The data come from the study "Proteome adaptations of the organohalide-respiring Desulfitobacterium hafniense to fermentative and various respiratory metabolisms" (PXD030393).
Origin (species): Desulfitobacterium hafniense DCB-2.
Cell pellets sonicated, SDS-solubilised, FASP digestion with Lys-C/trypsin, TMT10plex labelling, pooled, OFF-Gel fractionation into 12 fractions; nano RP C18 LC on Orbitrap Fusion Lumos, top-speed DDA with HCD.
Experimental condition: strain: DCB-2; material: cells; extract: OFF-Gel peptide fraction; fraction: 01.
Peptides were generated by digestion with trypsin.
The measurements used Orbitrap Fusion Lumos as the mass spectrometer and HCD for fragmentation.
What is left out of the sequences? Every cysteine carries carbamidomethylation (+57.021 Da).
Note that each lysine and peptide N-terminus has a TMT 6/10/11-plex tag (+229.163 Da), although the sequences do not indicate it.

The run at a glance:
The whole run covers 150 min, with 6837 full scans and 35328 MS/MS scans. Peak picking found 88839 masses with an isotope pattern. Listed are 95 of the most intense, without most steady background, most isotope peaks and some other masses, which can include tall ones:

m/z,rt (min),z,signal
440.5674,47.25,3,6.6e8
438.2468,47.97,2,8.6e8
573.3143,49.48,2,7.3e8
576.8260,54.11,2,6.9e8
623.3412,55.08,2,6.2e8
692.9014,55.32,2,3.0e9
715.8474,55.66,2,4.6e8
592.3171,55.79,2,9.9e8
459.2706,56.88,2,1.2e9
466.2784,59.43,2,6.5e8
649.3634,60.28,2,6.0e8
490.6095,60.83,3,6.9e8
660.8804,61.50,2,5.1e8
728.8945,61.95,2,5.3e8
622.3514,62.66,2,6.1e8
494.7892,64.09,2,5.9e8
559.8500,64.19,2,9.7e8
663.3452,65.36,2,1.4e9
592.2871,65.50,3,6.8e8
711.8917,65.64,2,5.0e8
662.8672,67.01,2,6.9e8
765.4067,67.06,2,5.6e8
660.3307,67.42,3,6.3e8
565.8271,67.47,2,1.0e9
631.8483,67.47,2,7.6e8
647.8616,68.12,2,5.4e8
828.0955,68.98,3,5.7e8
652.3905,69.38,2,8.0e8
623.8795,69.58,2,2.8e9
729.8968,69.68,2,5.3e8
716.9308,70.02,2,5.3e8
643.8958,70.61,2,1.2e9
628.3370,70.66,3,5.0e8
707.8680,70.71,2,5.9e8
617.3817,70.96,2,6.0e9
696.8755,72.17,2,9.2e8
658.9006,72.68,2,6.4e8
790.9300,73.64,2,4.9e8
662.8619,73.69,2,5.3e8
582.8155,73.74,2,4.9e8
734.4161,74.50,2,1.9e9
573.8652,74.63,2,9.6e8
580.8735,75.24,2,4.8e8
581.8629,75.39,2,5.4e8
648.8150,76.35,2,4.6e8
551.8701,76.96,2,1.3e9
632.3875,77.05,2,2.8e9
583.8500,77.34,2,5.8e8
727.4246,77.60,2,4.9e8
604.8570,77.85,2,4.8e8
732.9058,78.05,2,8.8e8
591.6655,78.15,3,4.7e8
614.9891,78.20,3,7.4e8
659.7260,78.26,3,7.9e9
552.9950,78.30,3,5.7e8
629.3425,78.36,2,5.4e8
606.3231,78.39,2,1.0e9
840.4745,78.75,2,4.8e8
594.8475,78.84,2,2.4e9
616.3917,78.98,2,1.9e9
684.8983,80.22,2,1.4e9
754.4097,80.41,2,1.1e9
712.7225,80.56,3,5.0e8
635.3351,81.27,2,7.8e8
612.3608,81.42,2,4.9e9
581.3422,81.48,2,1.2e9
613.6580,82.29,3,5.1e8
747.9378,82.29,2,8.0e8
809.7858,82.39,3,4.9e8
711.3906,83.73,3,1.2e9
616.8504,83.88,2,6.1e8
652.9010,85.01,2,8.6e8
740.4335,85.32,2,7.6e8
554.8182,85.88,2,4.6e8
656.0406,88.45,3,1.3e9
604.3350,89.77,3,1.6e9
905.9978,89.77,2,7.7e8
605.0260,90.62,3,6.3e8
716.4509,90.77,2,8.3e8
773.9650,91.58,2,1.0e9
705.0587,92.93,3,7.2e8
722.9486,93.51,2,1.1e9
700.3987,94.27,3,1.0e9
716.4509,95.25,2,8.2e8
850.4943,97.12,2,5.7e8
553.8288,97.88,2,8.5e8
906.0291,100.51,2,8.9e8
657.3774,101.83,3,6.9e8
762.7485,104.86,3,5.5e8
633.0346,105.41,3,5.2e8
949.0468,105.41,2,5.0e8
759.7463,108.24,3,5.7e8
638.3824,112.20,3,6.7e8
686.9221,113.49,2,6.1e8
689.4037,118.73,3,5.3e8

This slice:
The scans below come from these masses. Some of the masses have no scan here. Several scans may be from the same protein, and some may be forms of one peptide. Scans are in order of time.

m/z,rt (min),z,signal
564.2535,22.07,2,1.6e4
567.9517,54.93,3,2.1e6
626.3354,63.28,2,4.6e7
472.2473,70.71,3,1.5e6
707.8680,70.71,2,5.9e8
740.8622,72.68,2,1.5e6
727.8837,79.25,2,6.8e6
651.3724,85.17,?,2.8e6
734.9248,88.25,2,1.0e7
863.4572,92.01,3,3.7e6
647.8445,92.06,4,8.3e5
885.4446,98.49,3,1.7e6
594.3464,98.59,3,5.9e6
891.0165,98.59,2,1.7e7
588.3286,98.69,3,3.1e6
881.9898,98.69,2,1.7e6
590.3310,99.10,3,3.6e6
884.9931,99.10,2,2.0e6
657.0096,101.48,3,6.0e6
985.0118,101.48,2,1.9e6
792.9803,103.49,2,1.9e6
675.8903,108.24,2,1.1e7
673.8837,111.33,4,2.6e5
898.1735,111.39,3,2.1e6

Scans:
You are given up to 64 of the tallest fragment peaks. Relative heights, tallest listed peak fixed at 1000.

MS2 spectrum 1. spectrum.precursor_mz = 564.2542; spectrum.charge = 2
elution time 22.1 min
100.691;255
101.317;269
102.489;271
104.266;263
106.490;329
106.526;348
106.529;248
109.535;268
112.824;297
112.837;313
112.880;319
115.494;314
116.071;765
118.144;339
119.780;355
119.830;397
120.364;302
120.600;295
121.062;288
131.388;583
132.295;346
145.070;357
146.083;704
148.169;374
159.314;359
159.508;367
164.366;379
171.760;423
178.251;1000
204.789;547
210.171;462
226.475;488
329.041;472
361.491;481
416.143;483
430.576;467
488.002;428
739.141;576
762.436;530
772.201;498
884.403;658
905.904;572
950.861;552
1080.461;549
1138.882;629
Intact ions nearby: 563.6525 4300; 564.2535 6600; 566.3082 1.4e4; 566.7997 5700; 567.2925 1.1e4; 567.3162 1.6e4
Candidates, best first: not identified

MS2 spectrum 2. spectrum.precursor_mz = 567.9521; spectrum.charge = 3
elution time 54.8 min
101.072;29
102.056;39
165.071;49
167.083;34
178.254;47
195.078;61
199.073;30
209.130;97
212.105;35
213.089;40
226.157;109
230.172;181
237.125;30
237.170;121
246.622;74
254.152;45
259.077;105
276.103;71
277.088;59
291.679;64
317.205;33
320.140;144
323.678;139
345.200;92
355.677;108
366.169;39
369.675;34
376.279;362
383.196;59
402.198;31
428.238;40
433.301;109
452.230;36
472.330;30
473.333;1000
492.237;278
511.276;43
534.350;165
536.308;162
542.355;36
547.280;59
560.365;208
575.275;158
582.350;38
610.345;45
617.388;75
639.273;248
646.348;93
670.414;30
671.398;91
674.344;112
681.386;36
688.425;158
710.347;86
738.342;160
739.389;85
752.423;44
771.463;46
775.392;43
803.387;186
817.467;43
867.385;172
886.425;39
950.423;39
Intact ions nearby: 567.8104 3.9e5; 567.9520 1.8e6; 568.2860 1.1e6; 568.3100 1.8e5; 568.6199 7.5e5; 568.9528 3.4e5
Candidates, best first:
1. DMM[+31.9898]VEM[+15.9949]QSPK (confidence 0.55)
2. DM[+31.9898]MVEM[+15.9949]QSPK (confidence 0.35)
The site of the modification is ambiguous.
Protein: Ferredoxin (Dhaf_3879, B8FSA7)
Fragment annotation (best match):
376.279 y1
473.333 y2
237.170 y2++
560.365 y3
688.425 y4
345.200 b1
639.273 b3
738.342 b4
867.385 b5
542.355 y3-H2O
670.414 y4-H2O
671.398 y4-NH3
771.463 y5-CH4SO
950.423 b6-CH4SO
317.205 a1
710.347 a4
259.077 int EM[+15.9949]-H2O
276.103 int M[+15.9949]Q
277.088 int EM[+15.9949]
101.072 Q immonium
102.056 E immonium
230.172 tag ion

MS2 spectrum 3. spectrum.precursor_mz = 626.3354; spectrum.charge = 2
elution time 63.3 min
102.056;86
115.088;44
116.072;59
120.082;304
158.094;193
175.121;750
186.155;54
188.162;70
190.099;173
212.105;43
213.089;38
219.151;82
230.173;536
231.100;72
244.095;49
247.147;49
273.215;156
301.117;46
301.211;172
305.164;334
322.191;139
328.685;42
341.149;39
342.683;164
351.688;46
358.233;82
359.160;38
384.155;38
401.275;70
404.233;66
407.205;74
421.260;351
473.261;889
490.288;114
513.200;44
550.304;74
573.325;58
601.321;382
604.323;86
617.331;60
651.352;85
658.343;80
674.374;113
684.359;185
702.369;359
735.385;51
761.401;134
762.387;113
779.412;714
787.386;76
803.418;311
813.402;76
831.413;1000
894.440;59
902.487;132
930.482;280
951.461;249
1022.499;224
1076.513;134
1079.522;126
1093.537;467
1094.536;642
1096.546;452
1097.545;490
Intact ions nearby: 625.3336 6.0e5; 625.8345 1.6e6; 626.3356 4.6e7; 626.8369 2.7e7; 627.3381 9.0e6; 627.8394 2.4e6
Candidates, best first:
1. AGDQTEVFR (confidence 0.99)
Protein: Rubrerythrin (Dhaf_0382, B8G1S6)
Fragment annotation:
175.121 y1
322.191 y2
421.260 y3
550.304 y4
651.352 y5
779.412 y6
894.440 y7
951.461 y8
301.211 b1
358.233 b2
473.261 b3
601.321 b4
702.369 b5
831.413 b6
930.482 b7
158.094 y1-NH3
305.164 y2-NH3
404.233 y3-NH3
761.401 y6-H2O
762.387 y6-NH3
684.359 b5-H2O
813.402 b6-H2O
273.215 a1
573.325 a4
674.374 a5
803.418 a6
902.487 a7
617.331 p-H2O++
213.089 int TE-H2O
219.151 int VF-CO
231.100 int TE
244.095 int DQ
247.147 int VF
301.117 int GDQ
341.149 int QTE-H2O
359.160 int QTE
102.056 E immonium
120.082 F immonium
230.173 tag ion

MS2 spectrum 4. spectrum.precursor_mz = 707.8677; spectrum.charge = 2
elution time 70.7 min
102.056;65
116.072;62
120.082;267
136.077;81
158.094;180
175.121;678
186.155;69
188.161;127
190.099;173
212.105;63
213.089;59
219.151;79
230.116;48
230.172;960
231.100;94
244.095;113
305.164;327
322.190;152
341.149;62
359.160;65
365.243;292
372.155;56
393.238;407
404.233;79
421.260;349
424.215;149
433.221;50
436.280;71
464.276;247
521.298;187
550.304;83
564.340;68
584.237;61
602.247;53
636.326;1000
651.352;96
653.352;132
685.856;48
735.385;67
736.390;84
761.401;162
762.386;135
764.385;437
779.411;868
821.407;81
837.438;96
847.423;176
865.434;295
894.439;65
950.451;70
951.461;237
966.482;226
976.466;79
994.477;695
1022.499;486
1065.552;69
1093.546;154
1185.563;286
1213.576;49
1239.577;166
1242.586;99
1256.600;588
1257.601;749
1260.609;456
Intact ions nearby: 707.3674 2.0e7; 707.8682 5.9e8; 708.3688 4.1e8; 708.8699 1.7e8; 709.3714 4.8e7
Against scan 3, this peptide measures about 163.06 Da heavier. Shared peaks include scan 3's y1, y2, y3, y4, y5, y6, y7 and y8. Moved by the same mass: that scan's b1 to 464.276 (b2 here), b2 to 521.298 (b3 here), b3 to 636.326 (b4 here), b4 to 764.385 (b5 here), b5 to 865.434 (b6 here).
Candidates, best first:
1. YAGDQTEVFR (confidence 0.99)
Protein: Rubrerythrin (Dhaf_0382, B8G1S6)
Fragment annotation:
175.121 y1
322.190 y2
421.260 y3
550.304 y4
651.352 y5
779.411 y6
894.439 y7
951.461 y8
1022.499 y9
393.238 b1
464.276 b2
521.298 b3
636.326 b4
764.385 b5
865.434 b6
994.477 b7
1093.546 b8
158.094 y1-NH3
305.164 y2-NH3
404.233 y3-NH3
761.401 y6-H2O
762.386 y6-NH3
847.423 b6-H2O
976.466 b7-H2O
365.243 a1
436.280 a2
736.390 a5
837.438 a6
966.482 a7
1065.552 a8
212.105 int QT-H2O
213.089 int TE-H2O
230.116 int QT
231.100 int TE
244.095 int DQ
341.149 int QTE-H2O
359.160 int QTE
372.155 int AGDQ
102.056 E immonium
120.082 F immonium
136.077 Y immonium
230.172 tag ion

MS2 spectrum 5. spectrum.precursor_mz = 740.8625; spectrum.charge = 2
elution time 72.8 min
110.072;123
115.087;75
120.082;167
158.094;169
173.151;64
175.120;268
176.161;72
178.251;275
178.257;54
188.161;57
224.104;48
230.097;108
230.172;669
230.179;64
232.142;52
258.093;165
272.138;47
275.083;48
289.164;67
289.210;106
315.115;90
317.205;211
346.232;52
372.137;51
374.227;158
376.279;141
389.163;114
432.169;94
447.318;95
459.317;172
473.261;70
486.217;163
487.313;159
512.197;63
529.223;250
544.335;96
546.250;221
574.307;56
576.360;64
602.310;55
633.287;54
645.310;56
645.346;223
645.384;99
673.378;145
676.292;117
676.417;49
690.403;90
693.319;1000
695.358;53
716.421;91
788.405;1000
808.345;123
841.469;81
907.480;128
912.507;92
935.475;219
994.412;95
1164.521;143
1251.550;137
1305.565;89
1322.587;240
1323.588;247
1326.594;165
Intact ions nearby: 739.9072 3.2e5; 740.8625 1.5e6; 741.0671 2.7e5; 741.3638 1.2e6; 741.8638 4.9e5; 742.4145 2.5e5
Candidates, best first:
1. SGLGEDFPCGGR (confidence 0.99)
Protein: Ferredoxin (Dhaf_3879, B8FSA7)
Fragment annotation:
175.120 y1
232.142 y2
289.164 y3
546.250 y5
693.319 y6
808.345 y7
994.412 y9
1164.521 y11
317.205 b1
374.227 b2
487.313 b3
544.335 b4
673.378 b5
788.405 b6
935.475 b7
158.094 y1-NH3
272.138 y3-NH3
432.169 y4-NH3
529.223 y5-NH3
676.292 y6-NH3
289.210 a1
346.232 a2
459.317 a3
645.384 a5
907.480 a7
230.097 int PC-CO
258.093 int PC
275.083 int CGG
315.115 int PCG
372.137 int PCGG
120.082 F immonium
230.172 tag ion

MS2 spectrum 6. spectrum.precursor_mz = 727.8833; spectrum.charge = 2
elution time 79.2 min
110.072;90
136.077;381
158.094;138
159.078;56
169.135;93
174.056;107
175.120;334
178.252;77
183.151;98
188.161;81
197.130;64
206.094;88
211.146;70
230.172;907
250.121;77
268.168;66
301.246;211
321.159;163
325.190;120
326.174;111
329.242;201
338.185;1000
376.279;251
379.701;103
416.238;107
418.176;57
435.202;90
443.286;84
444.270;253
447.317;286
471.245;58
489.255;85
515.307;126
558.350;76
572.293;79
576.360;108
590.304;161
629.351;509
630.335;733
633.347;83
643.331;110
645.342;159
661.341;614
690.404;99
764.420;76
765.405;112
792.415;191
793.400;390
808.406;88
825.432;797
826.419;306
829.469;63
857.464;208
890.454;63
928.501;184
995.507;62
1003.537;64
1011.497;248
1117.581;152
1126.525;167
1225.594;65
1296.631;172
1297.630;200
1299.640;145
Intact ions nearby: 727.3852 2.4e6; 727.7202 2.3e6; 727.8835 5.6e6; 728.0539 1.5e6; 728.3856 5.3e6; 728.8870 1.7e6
Candidates, best first:
1. VN[+0.9840]ADYPLNYR (confidence 0.99)
Protein: Rubrerythrin (Dhaf_0382, B8G1S6)
Fragment annotation:
175.120 y1
338.185 y2
825.432 y6
1011.497 y8
1126.525 y9
329.242 b1
444.270 b2
515.307 b3
630.335 b4
793.400 b5
890.454 b6
1003.537 b7
1117.581 b8
158.094 y1-NH3
321.159 y2-NH3
435.202 y3-NH3
645.342 y5-NH3
808.406 y6-NH3
301.246 a1
765.405 a5
183.151 int PL-CO
211.146 int PL
325.190 int PLN
136.077 Y immonium
230.172 tag ion

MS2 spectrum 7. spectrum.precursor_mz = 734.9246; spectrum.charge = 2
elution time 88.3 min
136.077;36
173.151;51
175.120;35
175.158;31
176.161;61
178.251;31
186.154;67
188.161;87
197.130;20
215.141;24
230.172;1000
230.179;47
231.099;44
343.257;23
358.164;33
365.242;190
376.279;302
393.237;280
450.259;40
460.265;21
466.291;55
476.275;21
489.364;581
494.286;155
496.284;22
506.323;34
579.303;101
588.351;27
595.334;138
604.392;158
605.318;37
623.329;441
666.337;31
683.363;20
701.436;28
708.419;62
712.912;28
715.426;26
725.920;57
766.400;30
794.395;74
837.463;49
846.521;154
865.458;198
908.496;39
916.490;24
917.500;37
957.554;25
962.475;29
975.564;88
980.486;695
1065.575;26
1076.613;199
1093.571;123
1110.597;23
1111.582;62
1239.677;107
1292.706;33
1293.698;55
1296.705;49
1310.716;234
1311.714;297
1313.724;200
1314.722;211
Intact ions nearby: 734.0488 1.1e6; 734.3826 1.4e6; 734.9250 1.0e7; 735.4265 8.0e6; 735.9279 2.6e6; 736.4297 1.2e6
Candidates, best first:
1. YTELEDLK (confidence 0.99)
Protein: N-acetylmuramoyl-L-alanine amidase (Dhaf_2674, B8FW88)
Fragment annotation:
376.279 y1
489.364 y2
604.392 y3
846.521 y5
975.564 y6
1076.613 y7
393.237 b1
494.286 b2
623.329 b3
865.458 b5
980.486 b6
1093.571 b7
715.426 y4-H2O
957.554 y6-H2O
476.275 b2-H2O
605.318 b3-H2O
962.475 b6-H2O
365.242 a1
466.291 a2
595.334 a3
837.463 a5
1065.575 a7
725.920 p-H2O++
231.099 int TE
358.164 int LED
136.077 Y immonium
230.172 tag ion

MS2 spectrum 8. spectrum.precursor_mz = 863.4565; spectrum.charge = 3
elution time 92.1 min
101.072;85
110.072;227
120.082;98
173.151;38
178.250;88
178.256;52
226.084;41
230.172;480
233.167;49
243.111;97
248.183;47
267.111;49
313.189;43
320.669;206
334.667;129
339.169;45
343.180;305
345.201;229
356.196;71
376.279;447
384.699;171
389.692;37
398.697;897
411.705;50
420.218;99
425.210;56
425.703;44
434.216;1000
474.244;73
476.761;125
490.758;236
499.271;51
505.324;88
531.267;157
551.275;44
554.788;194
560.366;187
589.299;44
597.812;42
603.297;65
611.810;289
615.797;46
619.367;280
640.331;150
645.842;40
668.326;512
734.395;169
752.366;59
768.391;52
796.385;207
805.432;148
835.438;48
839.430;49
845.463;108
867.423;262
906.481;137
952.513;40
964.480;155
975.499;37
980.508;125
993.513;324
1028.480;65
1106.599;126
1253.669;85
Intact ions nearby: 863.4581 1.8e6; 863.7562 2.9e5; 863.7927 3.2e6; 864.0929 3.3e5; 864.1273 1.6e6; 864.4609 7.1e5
Candidates, best first:
1. N[+0.9840]EGHQAIQNIFISTADNEK (confidence 0.99)
Protein: Rubrerythrin (Dhaf_0382, B8G1S6)
Fragment annotation:
376.279 y1
505.324 y2
619.367 y3
734.395 y4
805.432 y5
906.481 y6
993.513 y7
1106.599 y8
1253.669 y9
345.201 b1
474.244 b2
531.267 b3
668.326 b4
334.667 b4++
796.385 b5
398.697 b5++
867.423 b6
434.216 b6++
980.508 b7
490.758 b7++
554.788 b8++
611.810 b9++
975.499 y7-H2O
952.513 y15-NH3++
389.692 b5-H2O++
425.210 b6-H2O++
425.703 b6-NH3++
603.297 b9-NH3++
640.331 a4
768.391 a5
839.430 a6
243.111 int QN
313.189 int QAI
356.196 int IQN
101.072 Q immonium
110.072 H immonium
120.082 F immonium
230.172 tag ion

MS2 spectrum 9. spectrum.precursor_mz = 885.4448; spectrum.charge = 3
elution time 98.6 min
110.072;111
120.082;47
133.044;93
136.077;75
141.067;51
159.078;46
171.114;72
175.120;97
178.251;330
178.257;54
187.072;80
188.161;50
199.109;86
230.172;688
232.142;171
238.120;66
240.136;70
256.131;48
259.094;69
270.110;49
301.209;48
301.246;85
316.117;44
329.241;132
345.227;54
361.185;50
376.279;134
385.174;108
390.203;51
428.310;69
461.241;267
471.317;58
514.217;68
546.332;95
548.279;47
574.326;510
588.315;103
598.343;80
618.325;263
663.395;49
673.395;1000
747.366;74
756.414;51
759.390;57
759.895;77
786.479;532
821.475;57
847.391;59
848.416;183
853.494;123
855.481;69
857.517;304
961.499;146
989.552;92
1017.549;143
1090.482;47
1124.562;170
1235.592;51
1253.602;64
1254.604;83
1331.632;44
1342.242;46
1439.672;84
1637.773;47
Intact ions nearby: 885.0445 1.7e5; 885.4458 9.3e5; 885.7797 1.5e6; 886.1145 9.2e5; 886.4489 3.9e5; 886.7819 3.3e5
Candidates, best first:
1. CALVIACPTGEEYLTEGTVEGR (confidence 0.99)
Protein: dITP/XTP pyrophosphatase (Dhaf_4388, B8FVJ1)
Fragment annotation:
175.120 y1
232.142 y2
361.185 y3
618.325 y6
747.366 y7
848.416 y8
961.499 y9
1124.562 y10
1253.602 y11
1439.672 y13
1637.773 y15
390.203 b1
461.241 b2
574.326 b3
673.395 b4
786.479 b5
857.517 b6
1017.549 b7
1235.592 y11-H2O
546.332 a3
989.552 a7
141.067 int TG-H2O
159.078 int TG
171.114 int PT-CO
187.072 int GE
199.109 int PT
238.120 int PTG-H2O
256.131 int PTG
259.094 int EE
316.117 int GEE
385.174 int PTGE
514.217 int PTGEE
133.044 C(cam) immonium
136.077 Y immonium
230.172 tag ion
1254.604 y11 isotope

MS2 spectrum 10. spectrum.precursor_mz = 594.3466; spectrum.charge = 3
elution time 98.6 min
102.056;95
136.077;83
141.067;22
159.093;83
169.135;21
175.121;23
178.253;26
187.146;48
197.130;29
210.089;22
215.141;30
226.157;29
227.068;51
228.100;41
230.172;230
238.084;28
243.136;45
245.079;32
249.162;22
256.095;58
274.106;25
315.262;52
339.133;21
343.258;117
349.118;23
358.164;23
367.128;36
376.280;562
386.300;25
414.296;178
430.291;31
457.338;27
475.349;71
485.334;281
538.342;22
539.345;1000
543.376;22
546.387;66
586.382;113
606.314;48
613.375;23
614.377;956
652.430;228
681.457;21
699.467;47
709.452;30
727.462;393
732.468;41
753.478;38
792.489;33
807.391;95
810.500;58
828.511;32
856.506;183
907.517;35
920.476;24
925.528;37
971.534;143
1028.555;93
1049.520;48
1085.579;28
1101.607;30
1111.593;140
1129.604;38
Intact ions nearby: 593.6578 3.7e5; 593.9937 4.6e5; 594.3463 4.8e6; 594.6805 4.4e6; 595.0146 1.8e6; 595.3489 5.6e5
Candidates, best first:
1. LAAELEN[+0.9840]GTLYK (confidence 0.99)
Protein: Rubrerythrin (Dhaf_0382, B8G1S6)
Fragment annotation:
376.280 y1
539.345 y2
652.430 y3
753.478 y4
810.500 y5
925.528 y6
343.258 b1
414.296 b2
485.334 b3
614.377 b4
727.462 b5
856.506 b6
971.534 b7
1028.555 b8
1129.604 b9
792.489 y5-H2O
907.517 y6-H2O
709.452 b5-H2O
1111.593 b9-H2O
315.262 a1
386.300 a2
457.338 a3
586.382 a4
699.467 a5
828.511 a6
1101.607 a9
187.146 int TL-CO
197.130 int TL-H2O
215.141 int TL
227.068 int EN[+0.9840]-H2O
243.136 int EL
245.079 int EN[+0.9840]
256.095 int N[+0.9840]GT-H2O
274.106 int N[+0.9840]GT
358.164 int LEN[+0.9840]
102.056 E immonium
136.077 Y immonium
230.172 tag ion

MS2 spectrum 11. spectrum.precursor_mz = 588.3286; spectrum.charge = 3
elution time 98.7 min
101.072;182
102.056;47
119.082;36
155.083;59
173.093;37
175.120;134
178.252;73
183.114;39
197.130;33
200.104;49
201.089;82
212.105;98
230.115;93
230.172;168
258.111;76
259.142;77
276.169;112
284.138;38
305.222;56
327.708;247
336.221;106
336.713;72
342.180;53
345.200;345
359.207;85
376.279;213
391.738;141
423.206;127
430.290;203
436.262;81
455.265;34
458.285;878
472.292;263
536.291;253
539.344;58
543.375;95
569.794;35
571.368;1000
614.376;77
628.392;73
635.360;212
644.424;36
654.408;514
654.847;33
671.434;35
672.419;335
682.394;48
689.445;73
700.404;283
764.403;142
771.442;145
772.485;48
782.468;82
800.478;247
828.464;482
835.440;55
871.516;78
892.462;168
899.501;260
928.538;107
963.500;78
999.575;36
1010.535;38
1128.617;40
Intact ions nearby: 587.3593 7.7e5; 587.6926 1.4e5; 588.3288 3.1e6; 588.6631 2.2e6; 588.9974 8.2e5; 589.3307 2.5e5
Candidates, best first:
1. DILTQAGAEVLM[+15.9949]TR (confidence 0.99)
Protein: N-acetylmuramoyl-L-alanine amidase (Dhaf_2674, B8FW88)
Fragment annotation:
175.120 y1
276.169 y2
423.206 y3
212.105 y3++
536.291 y4
635.360 y5
764.403 y6
835.440 y7
892.462 y8
963.500 y9
345.200 b1
458.285 b2
571.368 b3
672.419 b4
800.478 b5
871.516 b6
928.538 b7
999.575 b8
1128.617 b9
259.142 y2-NH3
359.207 y3-CH4SO
472.292 y4-CH4SO
700.404 y6-CH4SO
771.442 y7-CH4SO
828.464 y8-CH4SO
899.501 y9-CH4SO
654.408 b4-H2O
782.468 b5-H2O
430.290 a2
543.375 a3
644.424 a4
772.485 a5
173.093 int AE-CO
200.104 int QA
201.089 int AE
230.115 int TQ
258.111 int GAE
101.072 Q immonium
102.056 E immonium
230.172 tag ion

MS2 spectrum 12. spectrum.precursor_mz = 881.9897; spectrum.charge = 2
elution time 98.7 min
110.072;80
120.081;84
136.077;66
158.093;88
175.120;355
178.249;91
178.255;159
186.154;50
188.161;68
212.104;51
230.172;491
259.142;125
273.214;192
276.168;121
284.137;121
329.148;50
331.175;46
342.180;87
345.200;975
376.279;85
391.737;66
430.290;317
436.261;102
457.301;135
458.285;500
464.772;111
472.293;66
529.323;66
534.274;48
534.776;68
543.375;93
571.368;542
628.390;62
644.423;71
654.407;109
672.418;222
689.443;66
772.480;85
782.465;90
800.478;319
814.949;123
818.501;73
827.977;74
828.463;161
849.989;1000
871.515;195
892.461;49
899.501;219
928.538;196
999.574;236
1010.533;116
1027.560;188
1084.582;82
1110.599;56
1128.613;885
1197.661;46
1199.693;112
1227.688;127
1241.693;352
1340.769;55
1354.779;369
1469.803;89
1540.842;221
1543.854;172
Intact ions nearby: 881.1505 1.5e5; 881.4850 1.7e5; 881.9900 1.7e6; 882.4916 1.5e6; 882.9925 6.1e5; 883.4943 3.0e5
Same neutral mass as scan 11, in a different charge state and at about the same time. The peaks in common include that scan's b5, b6, b7, b8, b9, y1, y2 and y8.
Candidates, best first:
1. DILTQAGAEVLM[+15.9949]TR (confidence 0.99)
Protein: N-acetylmuramoyl-L-alanine amidase (Dhaf_2674, B8FW88)
Fragment annotation:
175.120 y1
276.168 y2
892.461 y8
345.200 b1
458.285 b2
571.368 b3
672.418 b4
800.478 b5
871.515 b6
928.538 b7
999.574 b8
1128.613 b9
1227.688 b10
1340.769 b11
158.093 y1-NH3
259.142 y2-NH3
472.293 y4-CH4SO
828.463 y8-CH4SO
899.501 y9-CH4SO
1027.560 y10-CH4SO
1241.693 y12-CH4SO
1354.779 y13-CH4SO
654.407 b4-H2O
782.465 b5-H2O
1110.599 b9-H2O
1469.803 b12-H2O
430.290 a2
543.375 a3
644.423 a4
772.480 a5
1199.693 a10
849.989 p-CH4SO++
329.148 int AGAE
230.172 tag ion

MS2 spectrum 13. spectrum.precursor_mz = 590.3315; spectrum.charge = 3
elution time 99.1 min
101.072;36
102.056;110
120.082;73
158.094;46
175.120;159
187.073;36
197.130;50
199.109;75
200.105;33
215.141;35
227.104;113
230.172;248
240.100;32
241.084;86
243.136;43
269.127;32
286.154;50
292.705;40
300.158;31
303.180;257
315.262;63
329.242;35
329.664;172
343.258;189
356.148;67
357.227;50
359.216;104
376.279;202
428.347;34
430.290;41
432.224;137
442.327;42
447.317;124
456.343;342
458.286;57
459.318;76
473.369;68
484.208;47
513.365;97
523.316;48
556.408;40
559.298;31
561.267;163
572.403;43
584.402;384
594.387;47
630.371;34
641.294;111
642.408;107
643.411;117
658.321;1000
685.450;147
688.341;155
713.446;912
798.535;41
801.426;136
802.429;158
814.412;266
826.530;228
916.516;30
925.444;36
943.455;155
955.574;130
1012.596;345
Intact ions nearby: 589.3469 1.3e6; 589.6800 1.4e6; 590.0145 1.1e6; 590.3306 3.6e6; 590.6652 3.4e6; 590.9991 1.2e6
Candidates, best first:
1. LLQELEGVPEEQR (confidence 0.99)
Protein: dITP/XTP pyrophosphatase (Dhaf_4388, B8FVJ1)
Fragment annotation:
175.120 y1
303.180 y2
432.224 y3
561.267 y4
658.321 y5
329.664 y5++
814.412 y7
943.455 y8
343.258 b1
456.343 b2
584.402 b3
713.446 b4
826.530 b5
955.574 b6
1012.596 b7
158.094 y1-NH3
286.154 y2-NH3
641.294 y5-NH3
925.444 y8-H2O
315.262 a1
428.347 a2
556.408 a3
685.450 a4
798.535 a5
187.073 int EG
197.130 int VP
199.109 int PE-CO
215.141 int EL-CO
227.104 int PE
243.136 int EL
300.158 int LEG
356.148 int PEE
484.208 int PEEQ
101.072 Q immonium
102.056 E immonium
230.172 tag ion

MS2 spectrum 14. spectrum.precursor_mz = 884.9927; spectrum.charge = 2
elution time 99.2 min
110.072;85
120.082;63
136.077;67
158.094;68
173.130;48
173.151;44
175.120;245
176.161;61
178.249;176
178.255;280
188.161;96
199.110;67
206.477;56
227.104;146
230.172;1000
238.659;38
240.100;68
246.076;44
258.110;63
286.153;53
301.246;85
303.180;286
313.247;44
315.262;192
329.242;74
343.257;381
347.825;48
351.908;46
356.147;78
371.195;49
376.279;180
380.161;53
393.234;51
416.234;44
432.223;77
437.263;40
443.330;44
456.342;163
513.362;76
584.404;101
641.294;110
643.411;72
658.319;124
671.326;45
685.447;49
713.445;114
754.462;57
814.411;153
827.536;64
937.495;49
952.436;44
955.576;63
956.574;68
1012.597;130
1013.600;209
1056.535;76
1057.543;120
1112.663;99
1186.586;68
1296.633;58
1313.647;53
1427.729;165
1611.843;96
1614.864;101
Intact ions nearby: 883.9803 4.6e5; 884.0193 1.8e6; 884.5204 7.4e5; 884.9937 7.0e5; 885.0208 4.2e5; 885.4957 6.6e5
The same neutral mass as scan 13, in a different charge state and at about the same time. The peaks in common include scan 13's b4, b6, b7, y1, y2, y3, y5 and y7.
Candidates, best first:
1. LLQELEGVPEEQR (confidence 0.99)
Protein: dITP/XTP pyrophosphatase (Dhaf_4388, B8FVJ1)
Fragment annotation:
175.120 y1
303.180 y2
432.223 y3
658.319 y5
814.411 y7
1056.535 y9
1313.647 y11
343.257 b1
456.342 b2
584.404 b3
713.445 b4
955.576 b6
1012.597 b7
158.094 y1-NH3
286.153 y2-NH3
641.294 y5-NH3
315.262 a1
685.447 a4
356.147 int PEE
371.195 int LQE
230.172 tag ion
956.574 b6 isotope

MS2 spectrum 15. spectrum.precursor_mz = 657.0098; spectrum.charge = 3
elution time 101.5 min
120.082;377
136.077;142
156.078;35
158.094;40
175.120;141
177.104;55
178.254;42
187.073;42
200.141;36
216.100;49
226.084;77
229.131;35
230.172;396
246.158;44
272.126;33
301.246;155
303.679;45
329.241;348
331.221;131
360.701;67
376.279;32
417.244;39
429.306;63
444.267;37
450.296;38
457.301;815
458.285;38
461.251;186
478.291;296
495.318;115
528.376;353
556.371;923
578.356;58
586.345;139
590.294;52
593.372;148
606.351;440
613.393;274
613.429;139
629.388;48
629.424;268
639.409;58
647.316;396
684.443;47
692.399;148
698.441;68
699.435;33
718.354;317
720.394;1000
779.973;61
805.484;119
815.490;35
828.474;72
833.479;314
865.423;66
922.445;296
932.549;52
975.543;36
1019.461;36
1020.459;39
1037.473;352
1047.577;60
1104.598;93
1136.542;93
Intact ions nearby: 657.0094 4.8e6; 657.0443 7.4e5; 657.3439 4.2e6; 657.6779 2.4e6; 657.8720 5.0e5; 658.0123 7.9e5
Candidates, best first:
1. TFQNLVN[+0.9840]GFAGESQAR (confidence 0.99)
Protein: Rubrerythrin (Dhaf_0382, B8G1S6)
Fragment annotation:
175.120 y1
246.158 y2
461.251 y4
590.294 y5
647.316 y6
718.354 y7
865.423 y8
922.445 y9
1037.473 y10
1136.542 y11
331.221 b1
478.291 b2
606.351 b3
720.394 b4
833.479 b5
932.549 b6
1047.577 b7
1104.598 b8
158.094 y1-NH3
229.131 y2-NH3
1019.461 y10-H2O
450.296 a2
578.356 a3
692.399 a4
805.484 a5
187.073 int GE
216.100 int SQ
272.126 int VN[+0.9840]G
120.082 F immonium
230.172 tag ion
1020.459 y10-H2O isotope

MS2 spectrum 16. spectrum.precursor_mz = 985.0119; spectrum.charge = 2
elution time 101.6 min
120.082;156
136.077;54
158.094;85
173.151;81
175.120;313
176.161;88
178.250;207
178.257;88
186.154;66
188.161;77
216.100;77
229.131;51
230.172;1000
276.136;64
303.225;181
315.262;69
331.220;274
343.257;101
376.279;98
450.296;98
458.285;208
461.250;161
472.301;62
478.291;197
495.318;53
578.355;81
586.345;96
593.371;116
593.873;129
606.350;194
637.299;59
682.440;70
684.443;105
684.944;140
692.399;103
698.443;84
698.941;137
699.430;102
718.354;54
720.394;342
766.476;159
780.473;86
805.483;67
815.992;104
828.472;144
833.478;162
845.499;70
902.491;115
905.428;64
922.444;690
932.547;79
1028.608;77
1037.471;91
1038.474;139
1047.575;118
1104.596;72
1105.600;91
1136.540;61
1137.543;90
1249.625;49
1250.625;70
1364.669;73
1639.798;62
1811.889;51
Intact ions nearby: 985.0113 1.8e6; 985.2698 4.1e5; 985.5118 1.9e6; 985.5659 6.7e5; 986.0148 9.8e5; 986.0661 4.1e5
The same neutral mass as scan 15, at another charge and at about the same time. Shared peaks include scan 15's b7, b8, y1, y4, y7, y9, y10 and y11.
Candidates, best first:
1. TFQNLVN[+0.9840]GFAGESQAR (confidence 0.99)
Protein: Rubrerythrin (Dhaf_0382, B8G1S6)
Fragment annotation:
175.120 y1
461.250 y4
718.354 y7
922.444 y9
1037.471 y10
1136.540 y11
1249.625 y12
331.220 b1
478.291 b2
606.350 b3
720.394 b4
833.478 b5
932.547 b6
1047.575 b7
1104.596 b8
158.094 y1-NH3
229.131 y2-NH3
303.225 a1
450.296 a2
578.355 a3
692.399 a4
805.483 a5
216.100 int SQ
276.136 int FQ
120.082 F immonium
230.172 tag ion
1105.600 b8 isotope
1250.625 y12 isotope

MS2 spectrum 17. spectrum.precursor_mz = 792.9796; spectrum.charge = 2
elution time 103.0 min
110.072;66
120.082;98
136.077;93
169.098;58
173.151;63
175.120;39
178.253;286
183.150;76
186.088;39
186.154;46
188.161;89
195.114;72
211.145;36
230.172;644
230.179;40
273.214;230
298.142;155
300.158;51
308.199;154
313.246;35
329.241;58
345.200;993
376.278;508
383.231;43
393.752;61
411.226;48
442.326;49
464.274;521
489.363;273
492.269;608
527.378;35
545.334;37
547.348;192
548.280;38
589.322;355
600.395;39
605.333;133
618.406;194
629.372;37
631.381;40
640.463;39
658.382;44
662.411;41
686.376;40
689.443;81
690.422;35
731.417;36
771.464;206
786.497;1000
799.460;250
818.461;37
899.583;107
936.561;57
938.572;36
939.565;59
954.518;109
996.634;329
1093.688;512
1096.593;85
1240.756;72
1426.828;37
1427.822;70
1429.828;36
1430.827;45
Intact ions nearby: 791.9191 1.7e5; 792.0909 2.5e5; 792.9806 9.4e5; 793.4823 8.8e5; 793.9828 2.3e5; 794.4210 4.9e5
Candidates, best first:
1. DFPPLPAEIK (confidence 0.99)
Protein: N-acetylmuramoyl-L-alanine amidase (Dhaf_2674, B8FW88)
Fragment annotation:
376.278 y1
489.363 y2
618.406 y3
689.443 y4
786.497 y5
393.752 y5++
899.583 y6
996.634 y7
1093.688 y8
547.348 y8++
1240.756 y9
345.200 b1
492.269 b2
589.322 b3
686.376 b4
799.460 b5
1096.593 b8
600.395 y3-H2O
464.274 a2
658.382 a4
771.464 a5
169.098 int PA
183.150 int PL-CO
195.114 int PP
211.145 int PL
298.142 int PAE
308.199 int PPL
411.226 int LPAE
605.333 int PPLPAE
120.082 F immonium
230.172 tag ion

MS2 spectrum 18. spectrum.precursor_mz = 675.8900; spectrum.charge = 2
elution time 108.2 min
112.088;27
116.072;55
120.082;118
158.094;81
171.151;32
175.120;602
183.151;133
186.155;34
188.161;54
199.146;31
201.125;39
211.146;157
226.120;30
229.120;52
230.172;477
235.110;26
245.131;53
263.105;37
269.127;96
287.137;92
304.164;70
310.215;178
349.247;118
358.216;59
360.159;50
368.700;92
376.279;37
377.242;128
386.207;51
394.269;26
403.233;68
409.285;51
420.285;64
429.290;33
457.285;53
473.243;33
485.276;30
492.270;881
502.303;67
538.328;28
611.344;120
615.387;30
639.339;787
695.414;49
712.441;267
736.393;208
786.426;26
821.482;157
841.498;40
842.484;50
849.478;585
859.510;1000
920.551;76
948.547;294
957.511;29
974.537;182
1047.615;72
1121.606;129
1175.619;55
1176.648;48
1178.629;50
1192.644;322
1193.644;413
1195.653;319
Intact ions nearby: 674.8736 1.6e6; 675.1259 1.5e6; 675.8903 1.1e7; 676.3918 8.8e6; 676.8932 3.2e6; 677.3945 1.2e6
Candidates, best first:
1. FDFPIVVER (confidence 0.99)
Protein: N-acetylmuramoyl-L-alanine amidase (Dhaf_2674, B8FW88)
Fragment annotation:
175.120 y1
304.164 y2
403.233 y3
502.303 y4
615.387 y5
712.441 y6
859.510 y7
974.537 y8
377.242 b1
492.270 b2
639.339 b3
736.393 b4
849.478 b5
948.547 b6
1047.615 b7
158.094 y1-NH3
287.137 y2-NH3
386.207 y3-NH3
485.276 y4-NH3
695.414 y6-NH3
841.498 y7-H2O
842.484 y7-NH3
957.511 y8-NH3
349.247 a1
611.344 a3
821.482 a5
920.551 a6
171.151 int VV-CO
183.151 int PI-CO
199.146 int VV
201.125 int VE-CO
211.146 int PI
229.120 int VE
235.110 int DF-CO
245.131 int FP
263.105 int DF
310.215 int PIV
358.216 int FPI
360.159 int DFP
409.285 int PIVV
457.285 int FPIV
473.243 int DFPI
538.328 int PIVVE
112.088 R-NH3 immonium
120.082 F immonium
230.172 tag ion

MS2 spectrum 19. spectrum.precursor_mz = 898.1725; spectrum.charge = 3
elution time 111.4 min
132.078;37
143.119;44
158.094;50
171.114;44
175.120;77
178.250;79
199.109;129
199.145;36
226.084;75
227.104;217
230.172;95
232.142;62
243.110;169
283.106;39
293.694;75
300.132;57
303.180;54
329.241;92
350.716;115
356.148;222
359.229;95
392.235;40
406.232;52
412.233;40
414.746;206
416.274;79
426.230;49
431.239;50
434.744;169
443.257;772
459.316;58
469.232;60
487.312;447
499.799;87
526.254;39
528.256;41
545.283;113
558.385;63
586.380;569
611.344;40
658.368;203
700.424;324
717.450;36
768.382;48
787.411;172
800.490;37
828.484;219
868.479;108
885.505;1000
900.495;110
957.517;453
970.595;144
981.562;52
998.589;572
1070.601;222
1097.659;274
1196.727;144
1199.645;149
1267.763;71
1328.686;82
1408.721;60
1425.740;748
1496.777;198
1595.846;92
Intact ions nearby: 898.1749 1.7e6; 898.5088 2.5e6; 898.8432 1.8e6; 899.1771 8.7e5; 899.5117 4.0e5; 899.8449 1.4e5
Candidates, best first:
1. VSAVNQGLVVAPEELGLEINQAGR (confidence 0.99)
Protein: Ferredoxin (Dhaf_3879, B8FSA7)
Fragment annotation:
175.120 y1
232.142 y2
303.180 y3
431.239 y4
545.283 y5
658.368 y6
787.411 y7
900.495 y8
957.517 y9
1070.601 y10
1199.645 y11
1328.686 y12
1425.740 y13
1496.777 y14
1595.846 y15
329.241 b1
416.274 b2
487.312 b3
586.380 b4
700.424 b5
828.484 b6
885.505 b7
998.589 b8
1097.659 b9
1196.727 b10
1267.763 b11
158.094 y1-NH3
528.256 y5-NH3
1408.721 y13-NH3
868.479 b7-NH3
981.562 b8-NH3
459.316 a3
558.385 a4
800.490 a6
970.595 a8
143.119 int AV-CO
171.114 int AV
199.109 int PE-CO
199.145 int VV
227.104 int PE
243.110 int NQ
300.132 int NQG
356.148 int PEE
469.232 int PEEL
526.254 int PEELG
230.172 tag ion

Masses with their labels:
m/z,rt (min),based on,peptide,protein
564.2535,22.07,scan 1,unassigned,-
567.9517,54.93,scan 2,DMM[+31.9898]VEM[+15.9949]QSPK (site uncertain),Ferredoxin (B8FSA7)
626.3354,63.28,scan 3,AGDQTEVFR,Rubrerythrin (B8G1S6)
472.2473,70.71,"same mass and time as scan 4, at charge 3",YAGDQTEVFR,Rubrerythrin (B8G1S6)
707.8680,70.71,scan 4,YAGDQTEVFR,Rubrerythrin (B8G1S6)
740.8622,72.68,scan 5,SGLGEDFPCGGR,Ferredoxin (B8FSA7)
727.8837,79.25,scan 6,VN[+0.9840]ADYPLNYR,Rubrerythrin (B8G1S6)
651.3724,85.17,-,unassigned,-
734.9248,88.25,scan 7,YTELEDLK,N-acetylmuramoyl-L-alanine amidase (B8FW88)
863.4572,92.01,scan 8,N[+0.9840]EGHQAIQNIFISTADNEK,Rubrerythrin (B8G1S6)
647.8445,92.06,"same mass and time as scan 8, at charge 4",N[+0.9840]EGHQAIQNIFISTADNEK,Rubrerythrin (B8G1S6)
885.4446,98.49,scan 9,CALVIACPTGEEYLTEGTVEGR,dITP/XTP pyrophosphatase (B8FVJ1)
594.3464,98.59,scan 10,LAAELEN[+0.9840]GTLYK,Rubrerythrin (B8G1S6)
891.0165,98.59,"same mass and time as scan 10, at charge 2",LAAELEN[+0.9840]GTLYK,Rubrerythrin (B8G1S6)
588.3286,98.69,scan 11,DILTQAGAEVLM[+15.9949]TR,N-acetylmuramoyl-L-alanine amidase (B8FW88)
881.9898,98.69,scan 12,DILTQAGAEVLM[+15.9949]TR,N-acetylmuramoyl-L-alanine amidase (B8FW88)
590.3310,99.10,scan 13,LLQELEGVPEEQR,dITP/XTP pyrophosphatase (B8FVJ1)
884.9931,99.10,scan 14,LLQELEGVPEEQR,dITP/XTP pyrophosphatase (B8FVJ1)
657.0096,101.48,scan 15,TFQNLVN[+0.9840]GFAGESQAR,Rubrerythrin (B8G1S6)
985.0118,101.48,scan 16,TFQNLVN[+0.9840]GFAGESQAR,Rubrerythrin (B8G1S6)
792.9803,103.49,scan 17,DFPPLPAEIK,N-acetylmuramoyl-L-alanine amidase (B8FW88)
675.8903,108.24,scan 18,FDFPIVVER,N-acetylmuramoyl-L-alanine amidase (B8FW88)
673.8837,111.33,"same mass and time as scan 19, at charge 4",VSAVNQGLVVAPEELGLEINQAGR,Ferredoxin (B8FSA7)
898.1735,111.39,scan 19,VSAVNQGLVVAPEELGLEINQAGR,Ferredoxin (B8FSA7)

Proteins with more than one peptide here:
- Scans 2, 5 and 19: 3 peptides of Ferredoxin (Dhaf_3879, B8FSA7). These scans cover residues 30-41, 86-95 and 307-330 of its 616 residues.
- Scans 3, 4, 6, 8, 10, 15 and 16: 6 peptides of Rubrerythrin (Dhaf_0382, B8G1S6). These scans cover residues 8-23, 35-53, 66-85 and 141-152 of its 194 residues.
- Scans 7, 11, 12, 17 and 18: 4 peptides of N-acetylmuramoyl-L-alanine amidase (Dhaf_2674, B8FW88). These scans cover residues 126-134, 611-620, 702-715 and 727-734 of its 860 residues.
- Scans 9, 13 and 14: 2 peptides of dITP/XTP pyrophosphatase (Dhaf_4388, B8FVJ1). These scans cover residues 108-120 and 126-147 of its 208 residues.